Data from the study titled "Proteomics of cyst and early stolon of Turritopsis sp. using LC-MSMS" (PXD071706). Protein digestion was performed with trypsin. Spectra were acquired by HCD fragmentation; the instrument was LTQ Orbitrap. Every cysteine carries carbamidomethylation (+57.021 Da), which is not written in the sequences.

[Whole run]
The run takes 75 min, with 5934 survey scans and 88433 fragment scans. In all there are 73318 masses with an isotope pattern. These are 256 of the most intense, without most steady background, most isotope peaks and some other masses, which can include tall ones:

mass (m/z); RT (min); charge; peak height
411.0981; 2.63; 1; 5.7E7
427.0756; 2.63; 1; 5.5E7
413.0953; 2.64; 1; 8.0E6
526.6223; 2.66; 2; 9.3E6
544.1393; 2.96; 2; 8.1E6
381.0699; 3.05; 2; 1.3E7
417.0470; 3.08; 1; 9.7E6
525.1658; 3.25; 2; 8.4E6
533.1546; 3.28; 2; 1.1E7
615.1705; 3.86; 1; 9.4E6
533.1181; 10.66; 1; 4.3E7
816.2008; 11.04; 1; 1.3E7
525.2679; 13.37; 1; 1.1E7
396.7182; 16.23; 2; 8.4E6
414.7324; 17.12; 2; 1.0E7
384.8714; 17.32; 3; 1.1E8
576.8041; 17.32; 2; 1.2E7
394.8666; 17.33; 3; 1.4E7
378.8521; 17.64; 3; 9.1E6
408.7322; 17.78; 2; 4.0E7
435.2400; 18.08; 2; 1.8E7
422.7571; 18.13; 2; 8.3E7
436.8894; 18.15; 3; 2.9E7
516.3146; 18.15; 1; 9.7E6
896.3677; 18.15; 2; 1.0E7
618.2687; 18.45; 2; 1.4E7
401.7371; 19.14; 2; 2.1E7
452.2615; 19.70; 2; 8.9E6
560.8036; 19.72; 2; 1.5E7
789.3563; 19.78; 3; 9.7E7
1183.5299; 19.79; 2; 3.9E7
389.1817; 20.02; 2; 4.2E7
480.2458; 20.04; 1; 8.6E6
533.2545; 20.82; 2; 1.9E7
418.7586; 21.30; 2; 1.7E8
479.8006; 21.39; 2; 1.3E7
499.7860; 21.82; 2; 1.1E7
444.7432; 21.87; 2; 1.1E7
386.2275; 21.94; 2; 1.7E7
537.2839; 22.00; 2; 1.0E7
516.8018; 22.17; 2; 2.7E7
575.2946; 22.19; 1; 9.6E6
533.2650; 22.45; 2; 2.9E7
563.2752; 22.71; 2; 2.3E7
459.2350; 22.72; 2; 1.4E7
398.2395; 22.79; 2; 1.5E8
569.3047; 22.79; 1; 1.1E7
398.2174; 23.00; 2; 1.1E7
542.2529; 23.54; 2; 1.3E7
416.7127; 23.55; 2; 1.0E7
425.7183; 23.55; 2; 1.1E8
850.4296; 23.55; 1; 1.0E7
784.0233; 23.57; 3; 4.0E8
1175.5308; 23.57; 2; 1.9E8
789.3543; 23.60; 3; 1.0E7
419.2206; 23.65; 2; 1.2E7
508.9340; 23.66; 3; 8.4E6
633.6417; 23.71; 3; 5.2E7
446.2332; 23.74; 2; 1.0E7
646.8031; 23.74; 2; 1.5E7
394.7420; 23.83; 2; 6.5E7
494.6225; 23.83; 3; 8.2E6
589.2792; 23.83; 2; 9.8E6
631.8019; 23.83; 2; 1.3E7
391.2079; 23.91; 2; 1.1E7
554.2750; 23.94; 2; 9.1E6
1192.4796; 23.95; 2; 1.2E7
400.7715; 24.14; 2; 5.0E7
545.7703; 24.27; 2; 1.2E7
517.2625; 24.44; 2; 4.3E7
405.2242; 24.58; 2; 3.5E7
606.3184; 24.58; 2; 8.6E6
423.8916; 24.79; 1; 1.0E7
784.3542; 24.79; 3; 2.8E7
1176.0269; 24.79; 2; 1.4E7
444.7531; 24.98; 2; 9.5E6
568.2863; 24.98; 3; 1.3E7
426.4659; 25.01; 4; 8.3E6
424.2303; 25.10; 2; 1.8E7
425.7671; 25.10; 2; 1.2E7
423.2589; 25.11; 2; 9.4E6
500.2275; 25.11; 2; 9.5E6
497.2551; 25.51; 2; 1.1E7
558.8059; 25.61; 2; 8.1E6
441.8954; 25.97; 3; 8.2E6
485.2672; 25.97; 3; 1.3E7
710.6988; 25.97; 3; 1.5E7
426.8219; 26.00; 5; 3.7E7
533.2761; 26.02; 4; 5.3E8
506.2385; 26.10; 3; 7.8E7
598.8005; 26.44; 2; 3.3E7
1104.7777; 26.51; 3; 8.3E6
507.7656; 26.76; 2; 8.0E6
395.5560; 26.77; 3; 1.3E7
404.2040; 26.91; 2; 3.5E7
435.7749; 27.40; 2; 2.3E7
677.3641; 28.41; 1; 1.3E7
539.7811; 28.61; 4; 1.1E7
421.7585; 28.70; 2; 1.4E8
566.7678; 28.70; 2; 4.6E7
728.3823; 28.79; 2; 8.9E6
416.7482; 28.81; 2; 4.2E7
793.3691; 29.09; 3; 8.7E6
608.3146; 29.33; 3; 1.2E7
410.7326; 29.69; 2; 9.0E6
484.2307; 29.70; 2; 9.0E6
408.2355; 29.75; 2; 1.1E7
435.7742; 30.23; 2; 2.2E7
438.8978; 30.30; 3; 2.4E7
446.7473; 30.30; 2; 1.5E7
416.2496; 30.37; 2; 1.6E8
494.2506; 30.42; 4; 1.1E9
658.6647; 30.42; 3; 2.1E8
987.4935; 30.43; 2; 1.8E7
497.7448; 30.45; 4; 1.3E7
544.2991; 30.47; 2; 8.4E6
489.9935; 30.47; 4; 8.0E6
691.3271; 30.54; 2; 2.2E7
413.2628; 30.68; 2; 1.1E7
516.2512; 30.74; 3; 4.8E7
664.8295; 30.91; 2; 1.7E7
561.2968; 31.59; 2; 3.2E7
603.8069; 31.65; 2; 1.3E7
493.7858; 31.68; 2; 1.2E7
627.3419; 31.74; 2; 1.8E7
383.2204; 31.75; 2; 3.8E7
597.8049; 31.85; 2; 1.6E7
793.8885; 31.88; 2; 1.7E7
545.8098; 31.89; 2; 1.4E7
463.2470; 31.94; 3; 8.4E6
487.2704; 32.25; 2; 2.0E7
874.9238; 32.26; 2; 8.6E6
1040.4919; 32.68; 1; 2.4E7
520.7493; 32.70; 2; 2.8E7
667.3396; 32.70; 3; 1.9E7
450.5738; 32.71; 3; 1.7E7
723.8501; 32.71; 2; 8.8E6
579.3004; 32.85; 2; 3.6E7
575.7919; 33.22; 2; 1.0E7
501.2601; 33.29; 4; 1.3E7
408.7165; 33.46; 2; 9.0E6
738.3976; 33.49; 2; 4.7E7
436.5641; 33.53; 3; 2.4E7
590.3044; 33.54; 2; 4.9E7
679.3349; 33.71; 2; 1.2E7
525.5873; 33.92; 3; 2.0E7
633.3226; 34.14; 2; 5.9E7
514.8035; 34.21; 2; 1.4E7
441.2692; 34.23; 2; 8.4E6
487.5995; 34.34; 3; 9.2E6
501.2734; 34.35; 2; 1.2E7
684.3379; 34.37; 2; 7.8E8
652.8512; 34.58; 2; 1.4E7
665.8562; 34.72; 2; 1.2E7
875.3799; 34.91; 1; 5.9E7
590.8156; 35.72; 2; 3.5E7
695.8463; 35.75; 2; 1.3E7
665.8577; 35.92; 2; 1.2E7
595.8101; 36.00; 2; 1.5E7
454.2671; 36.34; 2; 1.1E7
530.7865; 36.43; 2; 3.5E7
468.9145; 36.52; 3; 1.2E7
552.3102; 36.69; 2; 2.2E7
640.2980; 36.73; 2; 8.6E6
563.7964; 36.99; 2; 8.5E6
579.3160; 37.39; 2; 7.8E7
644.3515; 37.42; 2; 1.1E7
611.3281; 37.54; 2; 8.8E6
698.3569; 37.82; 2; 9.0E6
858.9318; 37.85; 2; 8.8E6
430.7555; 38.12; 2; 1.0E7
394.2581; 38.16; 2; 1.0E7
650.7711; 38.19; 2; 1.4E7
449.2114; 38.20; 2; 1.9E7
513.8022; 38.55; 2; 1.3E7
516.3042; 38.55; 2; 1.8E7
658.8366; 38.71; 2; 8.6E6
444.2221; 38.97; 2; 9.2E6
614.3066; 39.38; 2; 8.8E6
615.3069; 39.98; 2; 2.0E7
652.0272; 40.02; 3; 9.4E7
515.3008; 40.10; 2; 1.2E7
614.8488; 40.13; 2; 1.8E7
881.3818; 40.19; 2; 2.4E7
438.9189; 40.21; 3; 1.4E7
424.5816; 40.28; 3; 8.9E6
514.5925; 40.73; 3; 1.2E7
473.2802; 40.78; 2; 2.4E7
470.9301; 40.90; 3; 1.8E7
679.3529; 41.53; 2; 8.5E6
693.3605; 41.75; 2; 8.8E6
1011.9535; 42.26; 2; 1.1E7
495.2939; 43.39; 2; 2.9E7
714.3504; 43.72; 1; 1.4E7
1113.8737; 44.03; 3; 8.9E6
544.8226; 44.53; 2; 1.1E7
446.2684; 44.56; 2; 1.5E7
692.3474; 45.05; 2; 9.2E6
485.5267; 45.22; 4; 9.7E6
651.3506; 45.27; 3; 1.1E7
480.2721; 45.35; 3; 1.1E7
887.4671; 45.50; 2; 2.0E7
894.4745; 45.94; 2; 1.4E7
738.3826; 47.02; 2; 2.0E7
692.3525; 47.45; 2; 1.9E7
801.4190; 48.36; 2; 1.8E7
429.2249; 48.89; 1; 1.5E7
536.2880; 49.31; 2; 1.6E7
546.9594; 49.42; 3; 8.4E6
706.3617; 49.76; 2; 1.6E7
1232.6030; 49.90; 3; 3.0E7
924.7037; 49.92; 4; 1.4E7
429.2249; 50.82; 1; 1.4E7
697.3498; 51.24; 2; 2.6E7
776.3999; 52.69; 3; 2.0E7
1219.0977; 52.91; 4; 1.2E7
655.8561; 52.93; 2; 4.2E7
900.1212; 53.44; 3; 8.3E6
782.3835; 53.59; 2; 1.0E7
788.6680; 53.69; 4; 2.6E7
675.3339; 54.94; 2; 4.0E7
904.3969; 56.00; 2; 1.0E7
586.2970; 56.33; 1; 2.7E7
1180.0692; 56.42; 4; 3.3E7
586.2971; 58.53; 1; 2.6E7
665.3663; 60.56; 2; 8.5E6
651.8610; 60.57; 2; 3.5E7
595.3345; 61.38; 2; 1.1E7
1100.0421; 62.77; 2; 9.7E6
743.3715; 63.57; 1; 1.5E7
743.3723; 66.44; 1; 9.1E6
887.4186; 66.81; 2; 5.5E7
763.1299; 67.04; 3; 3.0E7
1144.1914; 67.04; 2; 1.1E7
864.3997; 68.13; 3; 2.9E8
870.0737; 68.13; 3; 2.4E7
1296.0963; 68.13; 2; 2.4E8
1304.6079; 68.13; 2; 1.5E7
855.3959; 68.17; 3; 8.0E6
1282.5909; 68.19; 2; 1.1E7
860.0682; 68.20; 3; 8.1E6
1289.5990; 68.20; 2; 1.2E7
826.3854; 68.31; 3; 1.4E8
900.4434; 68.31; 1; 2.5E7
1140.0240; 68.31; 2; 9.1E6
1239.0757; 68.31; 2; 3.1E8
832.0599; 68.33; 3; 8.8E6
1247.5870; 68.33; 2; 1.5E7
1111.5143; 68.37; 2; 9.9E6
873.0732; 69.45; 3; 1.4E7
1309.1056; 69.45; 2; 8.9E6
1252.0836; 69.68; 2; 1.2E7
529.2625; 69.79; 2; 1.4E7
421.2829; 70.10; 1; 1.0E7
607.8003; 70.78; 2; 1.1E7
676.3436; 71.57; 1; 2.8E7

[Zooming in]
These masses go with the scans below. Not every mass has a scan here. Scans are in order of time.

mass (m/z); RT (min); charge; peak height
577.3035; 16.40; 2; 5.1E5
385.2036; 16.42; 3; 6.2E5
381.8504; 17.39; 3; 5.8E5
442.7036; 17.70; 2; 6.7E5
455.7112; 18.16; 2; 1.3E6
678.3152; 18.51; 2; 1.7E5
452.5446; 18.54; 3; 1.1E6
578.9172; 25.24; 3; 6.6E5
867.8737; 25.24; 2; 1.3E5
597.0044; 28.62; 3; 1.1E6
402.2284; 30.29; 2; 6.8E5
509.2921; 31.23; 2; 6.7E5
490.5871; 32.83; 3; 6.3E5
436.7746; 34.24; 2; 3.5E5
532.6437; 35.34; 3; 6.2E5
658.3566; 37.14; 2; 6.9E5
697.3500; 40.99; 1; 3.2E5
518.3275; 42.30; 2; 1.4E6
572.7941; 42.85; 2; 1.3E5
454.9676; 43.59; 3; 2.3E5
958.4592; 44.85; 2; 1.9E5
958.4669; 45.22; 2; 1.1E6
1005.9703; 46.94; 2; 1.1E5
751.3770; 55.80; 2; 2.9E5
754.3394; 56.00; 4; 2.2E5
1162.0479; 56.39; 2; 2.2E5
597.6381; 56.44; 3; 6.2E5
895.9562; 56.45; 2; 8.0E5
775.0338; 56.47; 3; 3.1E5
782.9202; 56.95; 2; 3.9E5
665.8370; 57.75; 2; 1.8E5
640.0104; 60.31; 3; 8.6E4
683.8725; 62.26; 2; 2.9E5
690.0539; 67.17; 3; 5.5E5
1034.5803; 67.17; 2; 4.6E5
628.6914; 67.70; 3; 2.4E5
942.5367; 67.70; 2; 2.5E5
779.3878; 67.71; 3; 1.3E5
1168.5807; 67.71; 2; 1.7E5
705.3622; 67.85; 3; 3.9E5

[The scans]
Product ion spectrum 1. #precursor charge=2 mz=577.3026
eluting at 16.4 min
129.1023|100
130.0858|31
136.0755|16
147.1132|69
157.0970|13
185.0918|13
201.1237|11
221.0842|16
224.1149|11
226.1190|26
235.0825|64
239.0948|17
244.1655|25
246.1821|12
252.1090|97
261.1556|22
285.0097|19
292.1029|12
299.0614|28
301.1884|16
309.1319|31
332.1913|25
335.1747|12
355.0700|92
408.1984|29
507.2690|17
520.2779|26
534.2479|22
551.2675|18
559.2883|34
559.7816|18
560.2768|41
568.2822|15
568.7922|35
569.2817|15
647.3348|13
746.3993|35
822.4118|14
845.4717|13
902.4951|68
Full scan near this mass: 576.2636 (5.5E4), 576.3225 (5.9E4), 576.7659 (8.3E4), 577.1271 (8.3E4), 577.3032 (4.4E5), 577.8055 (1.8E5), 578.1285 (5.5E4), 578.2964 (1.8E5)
Rank 1: NHGVVLSDANK
Est. probability: 99%
Runners-up: -
Marked peaks: 129.1023 is y1-H2O | 252.1090 is b2 | 147.1132 is y1 | 902.4951 is y9 | 235.0825 is b2-NH3 | 746.3993 is y7 | 568.7922 is p-NH3^2+ | 309.1319 is b3 | 130.0858 is y1-NH3 | 408.1984 is b4 | 520.2779 is y10^2+ | 332.1913 is y3 | 261.1556 is y2 | 534.2479 is y5 | 507.2690 is b5 | 822.4118 is b8 | 845.4717 is y8 | 647.3348 is y6 | 157.0970 is int. GV | 292.1029 is b3-NH3 | 201.1237 is int. LS | 224.1149 is a2

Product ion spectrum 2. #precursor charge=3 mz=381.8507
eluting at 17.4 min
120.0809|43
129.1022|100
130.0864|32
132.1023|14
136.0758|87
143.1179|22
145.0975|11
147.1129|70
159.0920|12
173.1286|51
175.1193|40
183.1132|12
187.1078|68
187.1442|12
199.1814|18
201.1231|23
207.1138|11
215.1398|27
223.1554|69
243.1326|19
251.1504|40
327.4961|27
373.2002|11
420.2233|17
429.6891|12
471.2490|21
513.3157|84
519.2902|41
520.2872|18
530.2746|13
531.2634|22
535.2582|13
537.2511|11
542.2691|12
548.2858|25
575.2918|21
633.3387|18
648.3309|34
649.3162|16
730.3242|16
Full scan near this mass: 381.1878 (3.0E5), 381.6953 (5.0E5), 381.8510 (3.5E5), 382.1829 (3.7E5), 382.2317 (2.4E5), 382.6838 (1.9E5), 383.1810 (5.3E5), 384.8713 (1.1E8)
Rank 1: YHLGMTHER
Est. probability: 90%
Runners-up: -
Marked peaks: 136.0758 is imm Y | 175.1193 is y1 | 327.4961 is y8^3+ | 730.3242 is y6 | 542.2691 is y4

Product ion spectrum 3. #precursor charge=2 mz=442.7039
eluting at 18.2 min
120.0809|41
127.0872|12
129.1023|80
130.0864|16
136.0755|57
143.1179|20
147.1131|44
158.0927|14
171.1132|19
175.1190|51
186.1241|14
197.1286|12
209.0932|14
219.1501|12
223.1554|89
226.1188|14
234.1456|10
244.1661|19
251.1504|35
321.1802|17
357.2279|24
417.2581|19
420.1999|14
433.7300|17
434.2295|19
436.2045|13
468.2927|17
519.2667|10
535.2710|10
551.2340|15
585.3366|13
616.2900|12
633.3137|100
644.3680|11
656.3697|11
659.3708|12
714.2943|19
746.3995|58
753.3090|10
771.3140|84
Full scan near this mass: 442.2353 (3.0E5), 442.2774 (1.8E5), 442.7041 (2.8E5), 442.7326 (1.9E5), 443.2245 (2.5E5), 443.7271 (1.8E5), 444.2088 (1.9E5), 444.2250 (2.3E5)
Rank 1: IGYDDSSK
Est. probability: 99%
Runners-up: -
Marked peaks: 771.3140 is y7 | 129.1023 is y1-H2O | 136.0755 is imm Y | 147.1131 is y1 | 143.1179 is a2 | 714.2943 is y6 | 171.1132 is b2 | 321.1802 is y3 | 130.0864 is y1-NH3 | 551.2340 is y5 | 436.2045 is y4 | 234.1456 is y2 | 753.3090 is y7-H2O

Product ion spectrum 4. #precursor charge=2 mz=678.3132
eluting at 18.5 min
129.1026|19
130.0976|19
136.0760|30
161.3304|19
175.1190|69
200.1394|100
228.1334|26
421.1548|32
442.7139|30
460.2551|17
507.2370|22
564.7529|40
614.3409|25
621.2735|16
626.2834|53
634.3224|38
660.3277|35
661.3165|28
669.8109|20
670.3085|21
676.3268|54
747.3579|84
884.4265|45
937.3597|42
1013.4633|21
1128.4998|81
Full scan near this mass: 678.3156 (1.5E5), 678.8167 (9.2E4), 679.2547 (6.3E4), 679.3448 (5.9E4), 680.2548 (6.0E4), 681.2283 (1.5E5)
Rank 1: NIDEHASEGVER
Est. probability: 99%
Runners-up: -
Marked peaks: 200.1394 is a2 | 747.3579 is y7 | 1128.4998 is y10 | 175.1190 is y1 | 676.3268 is y6 | 884.4265 is y8 | 564.7529 is y10^2+ | 442.7139 is y8^2+ | 228.1334 is b2 | 507.2370 is y9^2+ | 670.3085 is p-NH3^2+ 13C | 1013.4633 is y9 | 669.8109 is p-NH3^2+ | 460.2551 is y4

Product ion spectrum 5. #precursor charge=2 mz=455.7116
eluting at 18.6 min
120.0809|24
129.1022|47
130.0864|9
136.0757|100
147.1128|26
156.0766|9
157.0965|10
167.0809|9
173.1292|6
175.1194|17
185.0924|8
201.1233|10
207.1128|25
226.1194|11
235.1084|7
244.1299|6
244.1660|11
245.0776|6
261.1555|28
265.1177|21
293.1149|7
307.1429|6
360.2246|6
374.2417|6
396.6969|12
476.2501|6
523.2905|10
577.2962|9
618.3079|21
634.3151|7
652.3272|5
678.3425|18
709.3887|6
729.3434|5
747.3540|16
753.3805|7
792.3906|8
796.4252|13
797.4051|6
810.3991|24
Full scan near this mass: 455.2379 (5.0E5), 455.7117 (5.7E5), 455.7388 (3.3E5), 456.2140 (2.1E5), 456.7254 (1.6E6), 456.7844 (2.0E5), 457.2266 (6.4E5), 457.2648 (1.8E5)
Rank 1: YEDEINK
Est. probability: 85%
Runners-up: -
Marked peaks: 136.0757 is imm Y | 129.1022 is y1-H2O | 261.1555 is y2 | 147.1128 is y1 | 618.3079 is y5 | 265.1177 is a2 | 747.3540 is y6 | 130.0864 is y1-NH3 | 293.1149 is b2 | 245.0776 is int. ED | 244.1299 is y2-NH3 | 374.2417 is y3 | 729.3434 is y6-H2O

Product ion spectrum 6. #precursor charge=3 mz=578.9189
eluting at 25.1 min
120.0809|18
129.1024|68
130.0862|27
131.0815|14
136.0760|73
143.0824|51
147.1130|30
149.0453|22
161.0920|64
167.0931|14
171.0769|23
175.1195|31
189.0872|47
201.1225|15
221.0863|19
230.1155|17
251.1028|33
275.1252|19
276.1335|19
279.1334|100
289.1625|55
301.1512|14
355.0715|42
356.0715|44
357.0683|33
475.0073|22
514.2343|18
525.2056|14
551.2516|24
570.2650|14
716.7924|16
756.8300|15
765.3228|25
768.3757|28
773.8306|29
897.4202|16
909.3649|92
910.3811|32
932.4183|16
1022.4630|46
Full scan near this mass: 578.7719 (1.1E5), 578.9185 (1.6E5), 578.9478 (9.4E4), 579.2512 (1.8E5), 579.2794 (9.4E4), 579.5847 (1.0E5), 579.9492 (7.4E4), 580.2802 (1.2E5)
Rank 1: STNGDTHLGGEDFDNR
Est. probability: 85%
Runners-up: -
Marked peaks: 909.3649 is y8 | 161.0920 is a2 | 289.1625 is y2 | 189.0872 is b2 | 1022.4630 is y9 | 175.1195 is y1 | 773.8306 is y14^2+ | 765.3228 is y14-NH3^2+ | 551.2516 is y4 | 171.0769 is b2-H2O | 276.1335 is y4^2+ | 120.0809 is imm F

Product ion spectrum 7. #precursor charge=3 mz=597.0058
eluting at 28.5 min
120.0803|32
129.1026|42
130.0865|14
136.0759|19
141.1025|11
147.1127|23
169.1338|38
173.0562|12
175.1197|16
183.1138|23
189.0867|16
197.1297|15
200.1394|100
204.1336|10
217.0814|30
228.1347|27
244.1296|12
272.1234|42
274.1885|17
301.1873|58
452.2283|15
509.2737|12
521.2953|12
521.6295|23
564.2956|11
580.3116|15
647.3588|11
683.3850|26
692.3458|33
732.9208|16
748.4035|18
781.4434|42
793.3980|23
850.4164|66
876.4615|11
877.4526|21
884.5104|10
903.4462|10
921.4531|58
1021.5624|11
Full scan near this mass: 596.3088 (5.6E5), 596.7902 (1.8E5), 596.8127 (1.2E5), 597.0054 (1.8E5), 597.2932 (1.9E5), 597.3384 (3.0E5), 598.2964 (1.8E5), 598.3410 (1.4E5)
Rank 1: NIPVGSTVHNVELKPGK
Est. probability: 99%
Runners-up: -
Marked peaks: 200.1394 is a2 | 301.1873 is y3 | 129.1026 is y1-H2O | 781.4434 is y15^2+ | 228.1347 is b2 | 683.3850 is y13^2+ | 147.1127 is y1 | 732.9208 is y14^2+ | 452.2283 is int. TVHN | 130.0865 is y1-NH3 | 244.1296 is int. VGS | 521.2953 is y15^3+ | 1021.5624 is y9 | 884.5104 is y8 | 204.1336 is y2

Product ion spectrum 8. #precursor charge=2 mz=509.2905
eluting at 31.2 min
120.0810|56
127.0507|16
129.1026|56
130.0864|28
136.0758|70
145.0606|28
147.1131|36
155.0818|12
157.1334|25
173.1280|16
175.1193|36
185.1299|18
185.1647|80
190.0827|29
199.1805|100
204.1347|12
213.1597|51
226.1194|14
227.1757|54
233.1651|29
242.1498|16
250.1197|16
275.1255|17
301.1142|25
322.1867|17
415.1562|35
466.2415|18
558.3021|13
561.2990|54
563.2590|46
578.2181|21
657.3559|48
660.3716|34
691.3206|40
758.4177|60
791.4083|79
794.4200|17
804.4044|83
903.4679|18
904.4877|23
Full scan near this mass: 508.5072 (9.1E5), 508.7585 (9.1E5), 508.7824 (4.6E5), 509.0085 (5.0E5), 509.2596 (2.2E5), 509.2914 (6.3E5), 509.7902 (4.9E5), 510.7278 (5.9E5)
Rank 1: IIMVGSGGVGK
Est. probability: 99%
Runners-up: -
Marked peaks: 199.1805 is a2 | 791.4083 is y9 | 129.1026 is y1-H2O | 561.2990 is y7 | 227.1757 is b2 | 147.1131 is y1 | 660.3716 is y8 | 130.0864 is y1-NH3 | 904.4877 is y10 | 204.1347 is y2

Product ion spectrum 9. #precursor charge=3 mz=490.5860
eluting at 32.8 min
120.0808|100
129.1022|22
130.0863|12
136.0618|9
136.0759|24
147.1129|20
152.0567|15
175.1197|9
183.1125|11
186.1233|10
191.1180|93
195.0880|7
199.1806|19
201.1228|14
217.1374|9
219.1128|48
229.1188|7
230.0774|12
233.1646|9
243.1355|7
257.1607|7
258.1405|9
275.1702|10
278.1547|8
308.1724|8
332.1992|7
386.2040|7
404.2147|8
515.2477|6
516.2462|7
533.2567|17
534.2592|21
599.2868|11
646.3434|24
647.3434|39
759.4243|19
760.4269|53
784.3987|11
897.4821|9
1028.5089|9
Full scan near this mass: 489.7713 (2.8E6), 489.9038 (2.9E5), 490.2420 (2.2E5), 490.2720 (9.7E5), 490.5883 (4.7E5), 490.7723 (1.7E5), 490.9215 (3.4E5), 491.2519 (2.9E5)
Rank 1: LDNVMLDQSGHIK
Est. probability: 90%
Runners-up: -
Marked peaks: 129.1022 is y1-H2O | 147.1129 is y1 | 201.1228 is a2 | 130.0863 is y1-NH3 | 784.3987 is y7 | 897.4821 is y8 | 229.1188 is b2

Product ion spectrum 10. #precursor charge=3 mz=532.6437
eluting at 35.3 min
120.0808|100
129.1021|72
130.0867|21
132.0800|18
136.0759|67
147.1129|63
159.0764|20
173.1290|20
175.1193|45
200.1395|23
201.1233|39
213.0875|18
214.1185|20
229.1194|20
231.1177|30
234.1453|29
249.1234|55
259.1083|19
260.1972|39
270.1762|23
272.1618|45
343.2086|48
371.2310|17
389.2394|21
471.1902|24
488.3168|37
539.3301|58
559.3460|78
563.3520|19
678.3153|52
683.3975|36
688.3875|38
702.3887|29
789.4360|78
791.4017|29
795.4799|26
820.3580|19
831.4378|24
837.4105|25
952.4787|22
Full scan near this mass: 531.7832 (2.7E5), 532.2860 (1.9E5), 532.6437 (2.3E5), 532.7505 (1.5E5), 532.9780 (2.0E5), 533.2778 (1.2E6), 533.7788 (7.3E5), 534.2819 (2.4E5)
Rank 1: VNQEIEIRPGIISK
Est. probability: 90%
Runners-up: -
Marked peaks: 129.1021 is y1-H2O | 147.1129 is y1 | 683.3975 is y12-NH3^2+ | 234.1453 is y2 | 130.0867 is y1-NH3 | 214.1185 is b2 | 563.3520 is y10^2+

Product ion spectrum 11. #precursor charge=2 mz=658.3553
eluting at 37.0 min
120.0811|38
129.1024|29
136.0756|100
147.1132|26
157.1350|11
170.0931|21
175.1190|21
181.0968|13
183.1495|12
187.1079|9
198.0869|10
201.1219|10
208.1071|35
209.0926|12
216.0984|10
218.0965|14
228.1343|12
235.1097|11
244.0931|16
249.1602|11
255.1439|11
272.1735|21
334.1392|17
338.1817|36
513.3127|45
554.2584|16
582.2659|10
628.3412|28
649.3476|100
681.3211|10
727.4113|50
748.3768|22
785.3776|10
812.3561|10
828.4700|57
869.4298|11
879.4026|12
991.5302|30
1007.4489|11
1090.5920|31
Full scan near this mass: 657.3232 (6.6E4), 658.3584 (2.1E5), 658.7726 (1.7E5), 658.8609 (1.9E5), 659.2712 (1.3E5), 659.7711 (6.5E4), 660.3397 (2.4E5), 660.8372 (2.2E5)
Rank 1: QPVYSVEQLPR
Est. probability: 95%
Runners-up: -
Marked peaks: 649.3476 is p-H2O^2+ | 136.0756 is imm Y | 828.4700 is y7 | 513.3127 is y4 | 208.1071 is b2-H2O | 1090.5920 is y9 | 991.5302 is y8 | 175.1190 is y1 | 272.1735 is y2 | 209.0926 is b2-NH3 | 255.1439 is y2-NH3 | 785.3776 is b7-H2O | 187.1079 is int. SV

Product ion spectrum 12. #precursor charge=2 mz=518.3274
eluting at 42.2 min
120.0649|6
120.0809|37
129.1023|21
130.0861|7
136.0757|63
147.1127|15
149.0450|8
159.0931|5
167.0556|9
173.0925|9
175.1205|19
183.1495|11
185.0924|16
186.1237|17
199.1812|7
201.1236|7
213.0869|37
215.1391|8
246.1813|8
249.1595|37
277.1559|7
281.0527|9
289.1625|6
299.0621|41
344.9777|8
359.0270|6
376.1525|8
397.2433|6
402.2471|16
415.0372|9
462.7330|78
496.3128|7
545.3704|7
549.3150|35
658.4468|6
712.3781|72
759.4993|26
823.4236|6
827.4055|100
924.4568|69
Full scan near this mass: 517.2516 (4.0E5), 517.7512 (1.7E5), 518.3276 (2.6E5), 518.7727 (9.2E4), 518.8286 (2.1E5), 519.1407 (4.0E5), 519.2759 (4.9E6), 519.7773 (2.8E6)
Rank 1: LYTLVTVVK
Est. probability: 99%
Runners-up: -
Marked peaks: 136.0757 is imm Y | 249.1595 is a2 | 759.4993 is y7 | 129.1023 is y1-H2O | 147.1127 is y1 | 246.1813 is y2 | 215.1391 is y4-NH3^2+ | 545.3704 is y5 | 130.0861 is y1-NH3 | 277.1559 is b2 | 658.4468 is y6
Looks chimeric with: IPDYFLNR/2 at m/z 519.28, with 175.1205 is y1 | 289.1625 is y2 | 402.2471 is y3 | 549.3150 is y4 | 712.3781 is y5 | 827.4055 is y6 | 924.4568 is y7

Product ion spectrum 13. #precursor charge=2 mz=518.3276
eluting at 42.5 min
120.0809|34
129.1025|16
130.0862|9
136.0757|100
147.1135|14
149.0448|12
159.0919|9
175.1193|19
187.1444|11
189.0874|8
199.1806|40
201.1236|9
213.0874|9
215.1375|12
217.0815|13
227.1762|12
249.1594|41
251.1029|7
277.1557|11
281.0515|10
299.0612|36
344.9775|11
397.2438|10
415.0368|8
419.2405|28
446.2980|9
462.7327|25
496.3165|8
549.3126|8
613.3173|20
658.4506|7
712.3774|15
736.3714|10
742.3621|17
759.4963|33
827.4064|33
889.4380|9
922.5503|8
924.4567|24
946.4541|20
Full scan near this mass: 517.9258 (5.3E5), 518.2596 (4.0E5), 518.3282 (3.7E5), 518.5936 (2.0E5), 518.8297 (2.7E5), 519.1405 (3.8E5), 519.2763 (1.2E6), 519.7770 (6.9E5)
The same precursor as scan 12 and at about the same time. The peaks in common include scan 12's b2, y1, y6 and y7.
Rank 1: LYTLVTVVK
Est. probability: 99%
Runners-up: -
Marked peaks: 136.0757 is imm Y | 249.1594 is a2 | 759.4963 is y7 | 129.1025 is y1-H2O | 147.1135 is y1 | 215.1375 is y4-NH3^2+ | 277.1557 is b2 | 130.0862 is y1-NH3 | 446.2980 is y4 | 922.5503 is y8 | 658.4506 is y6
Looks chimeric with: ILTDYGFEGHPFR/3 at m/z 517.92, with 175.1193 is y1 | 227.1762 is b2 | 419.2405 is y3 | 613.3173 is y5 | 742.3621 is y6 | 889.4380 is y7 | 946.4541 is y8

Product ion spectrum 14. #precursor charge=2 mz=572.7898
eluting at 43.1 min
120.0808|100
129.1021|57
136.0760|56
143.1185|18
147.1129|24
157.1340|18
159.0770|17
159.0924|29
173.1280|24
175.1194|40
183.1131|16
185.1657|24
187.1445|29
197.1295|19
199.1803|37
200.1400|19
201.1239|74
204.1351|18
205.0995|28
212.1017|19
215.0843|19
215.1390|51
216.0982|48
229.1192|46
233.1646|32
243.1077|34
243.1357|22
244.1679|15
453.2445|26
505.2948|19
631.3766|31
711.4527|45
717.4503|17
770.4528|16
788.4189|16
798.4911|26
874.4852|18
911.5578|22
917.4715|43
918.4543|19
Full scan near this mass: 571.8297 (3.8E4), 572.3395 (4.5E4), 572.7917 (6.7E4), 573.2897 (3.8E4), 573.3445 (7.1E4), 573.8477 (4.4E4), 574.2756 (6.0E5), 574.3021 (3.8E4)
Rank 1: not identified

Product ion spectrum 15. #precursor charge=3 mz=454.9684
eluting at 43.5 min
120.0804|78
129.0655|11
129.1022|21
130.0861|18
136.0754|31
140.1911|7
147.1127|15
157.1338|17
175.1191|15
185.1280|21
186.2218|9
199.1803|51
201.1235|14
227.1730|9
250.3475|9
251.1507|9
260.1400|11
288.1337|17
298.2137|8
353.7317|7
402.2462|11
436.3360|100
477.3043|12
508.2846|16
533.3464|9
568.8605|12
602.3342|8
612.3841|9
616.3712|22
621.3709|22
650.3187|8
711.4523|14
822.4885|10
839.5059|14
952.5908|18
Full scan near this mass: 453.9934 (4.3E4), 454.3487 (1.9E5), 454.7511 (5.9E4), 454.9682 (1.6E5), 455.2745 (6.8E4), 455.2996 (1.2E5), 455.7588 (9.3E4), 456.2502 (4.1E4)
Rank 1: LIALLQVLSHKK
Est. probability: 99%
Runners-up: -
Marked peaks: 199.1803 is a2 | 129.1022 is y1-H2O | 130.0861 is y1-NH3 | 952.5908 is y8 | 147.1127 is y1 | 711.4523 is y6 | 839.5059 is y7 | 568.8605 is y10^2+ | 822.4885 is y7-NH3 | 612.3841 is y5 | 227.1730 is b2 | 533.3464 is y9^2+ | 298.2137 is b3

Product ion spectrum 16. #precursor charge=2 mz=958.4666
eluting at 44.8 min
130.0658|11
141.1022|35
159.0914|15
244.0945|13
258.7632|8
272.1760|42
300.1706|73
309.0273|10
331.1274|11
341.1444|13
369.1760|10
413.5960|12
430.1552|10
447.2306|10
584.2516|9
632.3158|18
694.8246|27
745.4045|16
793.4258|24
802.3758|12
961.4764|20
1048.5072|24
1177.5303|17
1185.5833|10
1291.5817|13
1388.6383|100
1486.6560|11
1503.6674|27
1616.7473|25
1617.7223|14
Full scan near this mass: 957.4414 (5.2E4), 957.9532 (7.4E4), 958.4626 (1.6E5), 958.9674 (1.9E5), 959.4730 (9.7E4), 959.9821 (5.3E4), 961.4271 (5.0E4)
Rank 1: IWLDPNESSEIANANSR
Est. probability: 99%
Runners-up: -
Marked peaks: 1388.6383 is y13 | 300.1706 is b2 | 272.1760 is a2 | 694.8246 is y13^2+ | 1503.6674 is y14 | 1616.7473 is y15 | 1048.5072 is y10 | 961.4764 is y9 | 632.3158 is y6 | 1177.5303 is y11 | 745.4045 is y7 | 159.0914 is imm W | 341.1444 is int. PNE | 1291.5817 is y12 | 244.0945 is int. NE | 1486.6560 is y14-NH3 | 331.1274 is int. NES | 447.2306 is y4

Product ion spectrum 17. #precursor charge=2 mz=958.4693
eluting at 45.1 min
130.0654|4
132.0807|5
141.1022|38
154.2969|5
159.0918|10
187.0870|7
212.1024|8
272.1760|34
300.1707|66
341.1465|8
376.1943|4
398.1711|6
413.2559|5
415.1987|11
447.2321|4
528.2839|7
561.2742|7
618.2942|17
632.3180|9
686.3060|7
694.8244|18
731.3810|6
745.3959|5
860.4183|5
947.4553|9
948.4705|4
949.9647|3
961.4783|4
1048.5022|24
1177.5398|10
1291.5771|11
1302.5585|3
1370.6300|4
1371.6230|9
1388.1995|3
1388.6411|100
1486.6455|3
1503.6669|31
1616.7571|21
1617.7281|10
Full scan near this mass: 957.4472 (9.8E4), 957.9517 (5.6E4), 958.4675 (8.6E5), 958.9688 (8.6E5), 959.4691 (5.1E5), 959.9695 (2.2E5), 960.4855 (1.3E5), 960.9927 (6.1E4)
The same precursor as scan 16 and at about the same time. Recurring here: scan 16's y9, y10, y11, y12, y13, y13^2+, y14 and y15.
Rank 1: IWLDPNESSEIANANSR
Est. probability: 99%
Runners-up: -
Marked peaks: 1388.6411 is y13 | 300.1707 is b2 | 272.1760 is a2 | 1503.6669 is y14 | 1048.5022 is y10 | 1616.7571 is y15 | 694.8244 is y13^2+ | 1291.5771 is y12 | 415.1987 is int. WLD | 1177.5398 is y11 | 159.0918 is imm W | 1371.6230 is y13-NH3 | 632.3180 is y6 | 212.1024 is int. PN | 341.1465 is int. PNE | 686.3060 is y13-NH3^2+ | 528.2839 is b4 | 561.2742 is y5 | 745.3959 is y7 | 413.2559 is b3 | 1370.6300 is y13-H2O | 447.2321 is y4 | 376.1943 is y3 | 961.4783 is y9 | 1486.6455 is y14-NH3

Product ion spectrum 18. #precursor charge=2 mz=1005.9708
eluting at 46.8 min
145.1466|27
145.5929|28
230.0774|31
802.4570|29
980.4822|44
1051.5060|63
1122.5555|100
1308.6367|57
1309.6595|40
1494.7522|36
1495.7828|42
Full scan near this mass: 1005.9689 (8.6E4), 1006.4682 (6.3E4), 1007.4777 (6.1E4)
Rank 1: NDADTWSVAASYQINEAR
Est. probability: 90%
Runners-up: -
Marked peaks: 1122.5555 is y10 | 1051.5060 is y9 | 1308.6367 is y12 | 980.4822 is y8 | 1494.7522 is y13 | 230.0774 is b2

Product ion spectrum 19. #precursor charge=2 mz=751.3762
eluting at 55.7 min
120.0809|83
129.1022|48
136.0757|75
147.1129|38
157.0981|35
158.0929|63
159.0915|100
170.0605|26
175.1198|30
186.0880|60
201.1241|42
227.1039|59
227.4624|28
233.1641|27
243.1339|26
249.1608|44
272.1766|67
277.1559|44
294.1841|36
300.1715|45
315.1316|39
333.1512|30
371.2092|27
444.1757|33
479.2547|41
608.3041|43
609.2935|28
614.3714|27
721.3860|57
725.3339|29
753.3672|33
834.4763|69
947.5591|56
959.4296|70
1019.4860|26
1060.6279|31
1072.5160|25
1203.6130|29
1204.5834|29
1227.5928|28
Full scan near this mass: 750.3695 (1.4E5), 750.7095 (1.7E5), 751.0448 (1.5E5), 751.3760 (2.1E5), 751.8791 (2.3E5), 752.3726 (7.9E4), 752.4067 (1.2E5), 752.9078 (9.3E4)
Rank 1: no confident match

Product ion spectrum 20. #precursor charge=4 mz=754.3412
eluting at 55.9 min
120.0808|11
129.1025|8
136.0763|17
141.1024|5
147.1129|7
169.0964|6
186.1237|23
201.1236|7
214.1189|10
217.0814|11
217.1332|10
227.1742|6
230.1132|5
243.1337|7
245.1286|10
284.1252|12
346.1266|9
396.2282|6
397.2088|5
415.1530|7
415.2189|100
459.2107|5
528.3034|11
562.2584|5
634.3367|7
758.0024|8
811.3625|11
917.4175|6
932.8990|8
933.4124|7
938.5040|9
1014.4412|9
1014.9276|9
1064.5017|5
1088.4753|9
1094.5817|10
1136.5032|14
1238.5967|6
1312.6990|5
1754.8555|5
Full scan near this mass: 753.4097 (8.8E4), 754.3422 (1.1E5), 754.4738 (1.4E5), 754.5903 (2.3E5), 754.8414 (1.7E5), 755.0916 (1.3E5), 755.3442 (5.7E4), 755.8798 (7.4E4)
Rank 1: NVTN[Deamidated]ELAPFYNEAEGYHFAFHDNTGR
Est. probability: 50%
Runners-up: NVTNELAPFYNEAEGYHFAFHDNTGR isolated at M+1 (35%)
Marked peaks (top candidate): 186.1237 is a2 | 136.0763 is imm Y | 1136.5032 is y19^2+ | 120.0808 is imm F | 811.3625 is y14^2+ | 214.1189 is b2 | 1014.4412 is y17^2+ | 346.1266 is int. TN[Deamidated]E | 932.8990 is y16^2+ | 758.0024 is y19^3+ | 917.4175 is y8 | 1064.5017 is y9 | 459.2107 is y8^2+ | 562.2584 is y5

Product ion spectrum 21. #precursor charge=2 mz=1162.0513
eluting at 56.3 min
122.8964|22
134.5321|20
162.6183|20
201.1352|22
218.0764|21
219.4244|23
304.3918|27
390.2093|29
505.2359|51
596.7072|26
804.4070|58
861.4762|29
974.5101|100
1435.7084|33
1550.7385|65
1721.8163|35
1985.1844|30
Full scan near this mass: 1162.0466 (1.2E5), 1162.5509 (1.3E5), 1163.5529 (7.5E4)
Rank 1: IASEDSGIDTCTVGLWIDAGSR
Est. probability: 90%
Runners-up: -
Marked peaks: 974.5101 is y9 | 1550.7385 is y14 | 804.4070 is y7 | 505.2359 is y5 | 1435.7084 is y13 | 390.2093 is y4

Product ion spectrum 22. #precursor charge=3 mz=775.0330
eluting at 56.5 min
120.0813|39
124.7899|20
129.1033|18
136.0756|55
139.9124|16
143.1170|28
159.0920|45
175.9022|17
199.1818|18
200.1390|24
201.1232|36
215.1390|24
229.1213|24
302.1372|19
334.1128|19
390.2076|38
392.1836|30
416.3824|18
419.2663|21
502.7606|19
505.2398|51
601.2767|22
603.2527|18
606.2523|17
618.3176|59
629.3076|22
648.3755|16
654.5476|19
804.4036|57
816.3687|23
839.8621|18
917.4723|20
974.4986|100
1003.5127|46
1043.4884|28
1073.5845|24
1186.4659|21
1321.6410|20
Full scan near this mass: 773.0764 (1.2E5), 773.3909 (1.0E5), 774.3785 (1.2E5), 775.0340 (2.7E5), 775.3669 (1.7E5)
Same neutral mass as scan 21, at another charge and at about the same time. The peaks in common include scan 21's y4, y5, y7 and y9.
Rank 1: IASEDSGIDTCTVGLWIDAGSR
Est. probability: 90%
Runners-up: -
Marked peaks: 974.4986 is y9 | 618.3176 is y6 | 804.4036 is y7 | 505.2398 is y5 | 159.0920 is imm W | 390.2076 is y4 | 1073.5845 is y10 | 917.4723 is y8 | 603.2527 is b6

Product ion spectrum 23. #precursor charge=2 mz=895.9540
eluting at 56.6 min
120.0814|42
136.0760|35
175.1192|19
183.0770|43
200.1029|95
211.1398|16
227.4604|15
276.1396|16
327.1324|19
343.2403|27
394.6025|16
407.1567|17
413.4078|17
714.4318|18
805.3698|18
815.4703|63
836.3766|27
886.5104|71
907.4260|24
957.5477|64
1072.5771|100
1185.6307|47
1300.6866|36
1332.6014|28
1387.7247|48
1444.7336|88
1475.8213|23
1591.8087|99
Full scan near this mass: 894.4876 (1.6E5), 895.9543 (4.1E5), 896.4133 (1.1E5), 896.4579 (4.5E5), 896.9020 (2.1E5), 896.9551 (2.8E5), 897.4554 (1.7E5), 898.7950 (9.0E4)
Rank 1: AQFGSDLDAATQALLNR
Est. probability: 99%
Runners-up: -
Marked peaks: 1072.5771 is y10 | 1591.8087 is y15 | 200.1029 is b2 | 1444.7336 is y14 | 886.5104 is y8 | 957.5477 is y9 | 815.4703 is y7 | 1387.7247 is y13 | 183.0770 is b2-NH3 | 120.0814 is imm F | 1300.6866 is y12 | 175.1192 is y1 | 714.4318 is y6 | 407.1567 is int. FGSD

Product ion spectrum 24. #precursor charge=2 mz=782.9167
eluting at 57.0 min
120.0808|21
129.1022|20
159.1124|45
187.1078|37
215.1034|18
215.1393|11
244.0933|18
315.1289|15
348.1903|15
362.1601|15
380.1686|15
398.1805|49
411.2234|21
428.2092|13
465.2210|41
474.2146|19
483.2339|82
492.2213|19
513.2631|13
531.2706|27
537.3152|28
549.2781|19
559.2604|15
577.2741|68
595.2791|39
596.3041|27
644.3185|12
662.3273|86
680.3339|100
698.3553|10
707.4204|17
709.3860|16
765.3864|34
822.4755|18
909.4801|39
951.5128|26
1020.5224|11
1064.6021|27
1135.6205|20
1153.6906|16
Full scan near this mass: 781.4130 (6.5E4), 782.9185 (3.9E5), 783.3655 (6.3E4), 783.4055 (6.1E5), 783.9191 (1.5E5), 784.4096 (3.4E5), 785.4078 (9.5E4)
Rank 1: SVDQALEILTFSNK
Est. probability: 98%
Runners-up: -
Marked peaks: 159.1124 is a2 | 187.1078 is b2 | 1064.6021 is y9 | 596.3041 is y5 | 951.5128 is y8 | 120.0808 is imm F | 129.1022 is y1-H2O | 1135.6205 is y10 | 822.4755 is y7 | 709.3860 is y6 | 348.1903 is y3 | 315.1289 is int. DQA

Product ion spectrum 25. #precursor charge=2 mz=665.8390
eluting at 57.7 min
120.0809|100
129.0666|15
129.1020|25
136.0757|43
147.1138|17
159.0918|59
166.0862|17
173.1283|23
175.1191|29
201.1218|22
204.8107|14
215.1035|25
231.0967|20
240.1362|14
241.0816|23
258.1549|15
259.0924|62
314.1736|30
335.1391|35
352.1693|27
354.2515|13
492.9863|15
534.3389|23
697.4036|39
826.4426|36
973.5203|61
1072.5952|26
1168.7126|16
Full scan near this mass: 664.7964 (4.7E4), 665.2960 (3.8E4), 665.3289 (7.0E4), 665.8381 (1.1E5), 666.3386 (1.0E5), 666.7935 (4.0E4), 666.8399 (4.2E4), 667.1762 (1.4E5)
Rank 1: EEVFEYIVFR
Est. probability: 99%
Runners-up: -
Marked peaks: 120.0809 is imm F | 259.0924 is b2 | 973.5203 is y7 | 136.0757 is imm Y | 697.4036 is y5 | 826.4426 is y6 | 175.1191 is y1 | 1072.5952 is y8 | 241.0816 is b2-H2O | 534.3389 is y4 | 231.0967 is a2

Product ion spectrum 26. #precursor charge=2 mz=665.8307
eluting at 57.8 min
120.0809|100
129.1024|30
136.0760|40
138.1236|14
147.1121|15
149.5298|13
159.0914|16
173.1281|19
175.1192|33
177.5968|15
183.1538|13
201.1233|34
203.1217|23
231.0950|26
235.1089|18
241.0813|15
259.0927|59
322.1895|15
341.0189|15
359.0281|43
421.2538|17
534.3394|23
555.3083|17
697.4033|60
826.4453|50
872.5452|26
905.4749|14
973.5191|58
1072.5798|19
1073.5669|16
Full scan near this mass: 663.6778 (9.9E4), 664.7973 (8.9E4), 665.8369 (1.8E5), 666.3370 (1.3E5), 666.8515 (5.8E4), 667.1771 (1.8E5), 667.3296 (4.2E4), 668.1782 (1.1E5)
The same precursor as scan 25 and at about the same time. Recurring here: scan 25's b2, y1, y4, y5, y6, y7 and y8.
Rank 1: EEVFEYIVFR
Est. probability: 90%
Runners-up: -
Marked peaks: 120.0809 is imm F | 697.4033 is y5 | 259.0927 is b2 | 973.5191 is y7 | 826.4453 is y6 | 136.0760 is imm Y | 175.1192 is y1 | 231.0950 is a2 | 534.3394 is y4 | 1072.5798 is y8 | 421.2538 is y3 | 322.1895 is y2 | 241.0813 is b2-H2O

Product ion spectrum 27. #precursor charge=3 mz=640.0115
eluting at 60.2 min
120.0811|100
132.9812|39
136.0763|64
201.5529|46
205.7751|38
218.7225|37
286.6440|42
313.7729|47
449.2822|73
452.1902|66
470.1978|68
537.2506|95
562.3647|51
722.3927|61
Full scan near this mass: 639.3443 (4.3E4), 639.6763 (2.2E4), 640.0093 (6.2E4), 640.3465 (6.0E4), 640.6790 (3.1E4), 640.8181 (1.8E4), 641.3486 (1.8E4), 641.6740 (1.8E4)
Rank 1: HVLVILTDMSSYAEALR
Est. probability: 40%
Runners-up: -
Marked peaks: 449.2822 is b4 | 136.0763 is imm Y | 722.3927 is y6 | 562.3647 is b5

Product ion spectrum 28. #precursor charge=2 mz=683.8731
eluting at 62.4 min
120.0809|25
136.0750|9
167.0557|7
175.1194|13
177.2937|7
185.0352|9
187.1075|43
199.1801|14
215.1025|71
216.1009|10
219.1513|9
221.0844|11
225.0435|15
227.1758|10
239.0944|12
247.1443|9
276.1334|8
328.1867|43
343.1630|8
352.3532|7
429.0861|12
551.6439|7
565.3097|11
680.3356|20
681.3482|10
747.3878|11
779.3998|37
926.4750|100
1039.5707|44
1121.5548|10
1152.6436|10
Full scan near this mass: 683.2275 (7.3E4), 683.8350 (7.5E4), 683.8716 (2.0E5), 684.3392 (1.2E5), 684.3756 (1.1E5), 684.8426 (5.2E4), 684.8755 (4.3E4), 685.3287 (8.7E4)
Rank 1: DVLLFVDNIYR
Est. probability: 99%
Runners-up: -
Marked peaks: 926.4750 is y7 | 215.1025 is b2 | 328.1867 is b3 | 187.1075 is a2 | 779.3998 is y6 | 120.0809 is imm F | 680.3356 is y5 | 199.1801 is int. LL-CO | 175.1194 is y1 | 565.3097 is y4 | 1152.6436 is y9 | 227.1758 is int. LL | 247.1443 is int. FV | 136.0750 is imm Y | 219.1513 is int. FV-CO | 343.1630 is int. DNI

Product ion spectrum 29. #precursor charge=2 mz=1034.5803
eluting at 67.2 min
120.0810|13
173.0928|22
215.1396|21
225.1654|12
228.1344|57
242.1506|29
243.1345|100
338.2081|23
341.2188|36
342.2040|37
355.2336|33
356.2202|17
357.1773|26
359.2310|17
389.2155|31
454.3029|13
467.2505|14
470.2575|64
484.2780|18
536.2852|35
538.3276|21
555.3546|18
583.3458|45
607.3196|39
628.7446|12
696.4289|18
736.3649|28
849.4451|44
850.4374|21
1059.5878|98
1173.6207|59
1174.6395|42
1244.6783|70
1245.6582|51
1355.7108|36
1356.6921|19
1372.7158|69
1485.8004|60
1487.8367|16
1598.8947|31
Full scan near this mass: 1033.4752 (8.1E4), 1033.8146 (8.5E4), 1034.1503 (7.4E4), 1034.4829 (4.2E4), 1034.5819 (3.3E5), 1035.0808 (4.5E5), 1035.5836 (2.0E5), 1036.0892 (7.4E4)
Rank 1: LEVQLLQANPILEAFGNAK
Est. probability: 99%
Runners-up: -
Marked peaks: 243.1345 is b2 | 1059.5878 is y10 | 1244.6783 is y12 | 1372.7158 is y13 | 470.2575 is b4 | 1485.8004 is y14 | 1173.6207 is y11 | 228.1344 is int. VQ | 583.3458 is b5 | 849.4451 is y8 | 607.3196 is y6 | 342.2040 is b3 | 1355.7108 is y13-NH3 | 341.2188 is int. VQL | 536.2852 is y5 | 355.2336 is int. QLL | 1598.8947 is y15 | 389.2155 is y4 | 242.1506 is int. QL | 736.3649 is y7 | 357.1773 is int. EVQ | 338.2081 is int. ILE-H2O | 215.1396 is a2 | 555.3546 is a5 | 696.4289 is b6 | 356.2202 is int. ILE | 454.3029 is int. VQLL | 120.0810 is imm F

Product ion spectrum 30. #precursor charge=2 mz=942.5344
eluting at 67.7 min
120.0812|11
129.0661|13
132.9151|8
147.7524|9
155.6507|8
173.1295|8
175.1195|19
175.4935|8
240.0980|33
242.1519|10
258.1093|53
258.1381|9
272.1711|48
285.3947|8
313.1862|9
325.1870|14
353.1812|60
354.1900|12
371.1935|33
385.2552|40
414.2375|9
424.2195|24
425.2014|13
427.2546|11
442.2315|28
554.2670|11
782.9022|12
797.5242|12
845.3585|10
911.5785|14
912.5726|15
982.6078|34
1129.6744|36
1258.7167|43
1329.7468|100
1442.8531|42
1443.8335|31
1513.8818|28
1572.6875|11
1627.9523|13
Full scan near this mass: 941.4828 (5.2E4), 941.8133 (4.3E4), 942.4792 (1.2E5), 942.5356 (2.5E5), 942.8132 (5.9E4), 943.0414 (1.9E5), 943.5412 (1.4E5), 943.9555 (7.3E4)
Rank 1: EQLAIAEFARSLLVIPN
Est. probability: 99%
Runners-up: -
Marked peaks: 1329.7468 is y12 | 353.1812 is b3-H2O | 258.1093 is b2 | 1258.7167 is y11 | 1442.8531 is y13 | 1129.6744 is y10 | 982.6078 is y9 | 240.0980 is b2-H2O | 371.1935 is b3 | 442.2315 is b4 | 1513.8818 is y14 | 424.2195 is b4-H2O | 325.1870 is y3-H2O | 911.5785 is y8 | 425.2014 is b4-NH3 | 120.0812 is imm F | 242.1519 is int. QL | 313.1862 is int. QLA | 414.2375 is a4

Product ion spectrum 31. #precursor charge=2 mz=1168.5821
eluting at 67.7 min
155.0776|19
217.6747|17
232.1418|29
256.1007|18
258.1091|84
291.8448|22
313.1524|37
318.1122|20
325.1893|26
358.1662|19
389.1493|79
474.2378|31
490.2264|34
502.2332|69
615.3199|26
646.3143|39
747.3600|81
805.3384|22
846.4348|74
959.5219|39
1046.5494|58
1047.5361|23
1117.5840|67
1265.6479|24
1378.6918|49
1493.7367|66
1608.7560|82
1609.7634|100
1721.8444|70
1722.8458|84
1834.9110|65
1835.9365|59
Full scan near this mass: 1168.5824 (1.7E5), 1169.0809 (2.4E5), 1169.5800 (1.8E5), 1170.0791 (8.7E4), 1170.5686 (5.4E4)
Rank 1: AADMILLDDNFASIVTGVEEGR
Est. probability: 99%
Runners-up: -
Marked peaks: 1609.7634 is y15 13C | 258.1091 is b3 | 1722.8458 is y16 13C | 1608.7560 is y15 | 747.3600 is y7 | 389.1493 is b4 | 846.4348 is y8 | 1721.8444 is y16 | 502.2332 is b5 | 1117.5840 is y11 | 1493.7367 is y14 | 1834.9110 is y17 | 1046.5494 is y10 | 1378.6918 is y13 | 959.5219 is y9 | 646.3143 is y6 | 490.2264 is y4 | 474.2378 is a5 | 232.1418 is y2 | 615.3199 is b6 | 318.1122 is int. ADM

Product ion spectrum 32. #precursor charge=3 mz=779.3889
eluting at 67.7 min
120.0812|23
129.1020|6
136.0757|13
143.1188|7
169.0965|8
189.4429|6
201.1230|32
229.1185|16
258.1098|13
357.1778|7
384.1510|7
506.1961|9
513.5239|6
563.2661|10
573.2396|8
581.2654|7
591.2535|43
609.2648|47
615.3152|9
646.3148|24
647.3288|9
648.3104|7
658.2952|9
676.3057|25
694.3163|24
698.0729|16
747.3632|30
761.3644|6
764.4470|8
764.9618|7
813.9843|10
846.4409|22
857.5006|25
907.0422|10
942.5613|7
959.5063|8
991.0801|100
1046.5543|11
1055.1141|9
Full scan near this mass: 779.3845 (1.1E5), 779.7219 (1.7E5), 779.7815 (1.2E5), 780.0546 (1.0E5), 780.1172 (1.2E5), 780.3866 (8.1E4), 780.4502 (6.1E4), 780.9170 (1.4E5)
The same neutral mass as scan 31, at another charge and at about the same time. Recurring here: scan 31's b3, b6, y6, y7, y8, y9 and y10.
Rank 1: AADMILLDDNFASIVTGVEEGR
Est. probability: 90%
Runners-up: -
Marked peaks: 747.3632 is y7 | 646.3148 is y6 | 120.0812 is imm F | 846.4409 is y8 | 258.1098 is b3 | 1046.5543 is y10 | 615.3152 is b6 | 959.5063 is y9

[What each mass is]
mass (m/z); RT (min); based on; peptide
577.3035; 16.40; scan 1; NHGVVLSDANK
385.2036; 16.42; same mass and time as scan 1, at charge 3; NHGVVLSDANK
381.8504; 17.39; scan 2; YHLGMTHER
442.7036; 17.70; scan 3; IGYDDSSK
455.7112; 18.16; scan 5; YEDEINK
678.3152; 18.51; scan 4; NIDEHASEGVER
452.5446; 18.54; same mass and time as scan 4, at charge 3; NIDEHASEGVER
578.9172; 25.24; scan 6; STNGDTHLGGEDFDNR
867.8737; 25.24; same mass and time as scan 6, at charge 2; STNGDTHLGGEDFDNR
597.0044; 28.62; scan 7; NIPVGSTVHNVELKPGK
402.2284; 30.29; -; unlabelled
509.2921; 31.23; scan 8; IIMVGSGGVGK
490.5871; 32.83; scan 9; LDNVMLDQSGHIK
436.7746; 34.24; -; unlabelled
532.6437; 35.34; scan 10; VNQEIEIRPGIISK
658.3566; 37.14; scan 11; QPVYSVEQLPR
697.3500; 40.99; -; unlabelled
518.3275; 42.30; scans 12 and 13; LYTLVTVVK
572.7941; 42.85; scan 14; unlabelled
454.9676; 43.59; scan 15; LIALLQVLSHKK
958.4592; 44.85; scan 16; IWLDPNESSEIANANSR
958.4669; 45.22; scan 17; IWLDPNESSEIANANSR
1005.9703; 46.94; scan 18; NDADTWSVAASYQINEAR
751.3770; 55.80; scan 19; unlabelled
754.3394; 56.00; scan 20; NVTN[Deamidated]ELAPFYNEAEGYHFAFHDNTGR (uncertain)
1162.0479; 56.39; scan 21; IASEDSGIDTCTVGLWIDAGSR
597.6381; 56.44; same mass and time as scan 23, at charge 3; AQFGSDLDAATQALLNR
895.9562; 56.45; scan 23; AQFGSDLDAATQALLNR
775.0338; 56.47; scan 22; IASEDSGIDTCTVGLWIDAGSR
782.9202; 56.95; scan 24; SVDQALEILTFSNK
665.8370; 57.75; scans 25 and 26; EEVFEYIVFR
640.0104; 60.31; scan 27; HVLVILTDMSSYAEALR (only a guess)
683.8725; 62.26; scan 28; DVLLFVDNIYR
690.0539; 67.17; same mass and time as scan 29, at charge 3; LEVQLLQANPILEAFGNAK
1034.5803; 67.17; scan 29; LEVQLLQANPILEAFGNAK
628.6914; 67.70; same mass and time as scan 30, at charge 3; EQLAIAEFARSLLVIPN
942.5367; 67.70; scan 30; EQLAIAEFARSLLVIPN
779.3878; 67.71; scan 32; AADMILLDDNFASIVTGVEEGR
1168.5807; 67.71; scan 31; AADMILLDDNFASIVTGVEEGR
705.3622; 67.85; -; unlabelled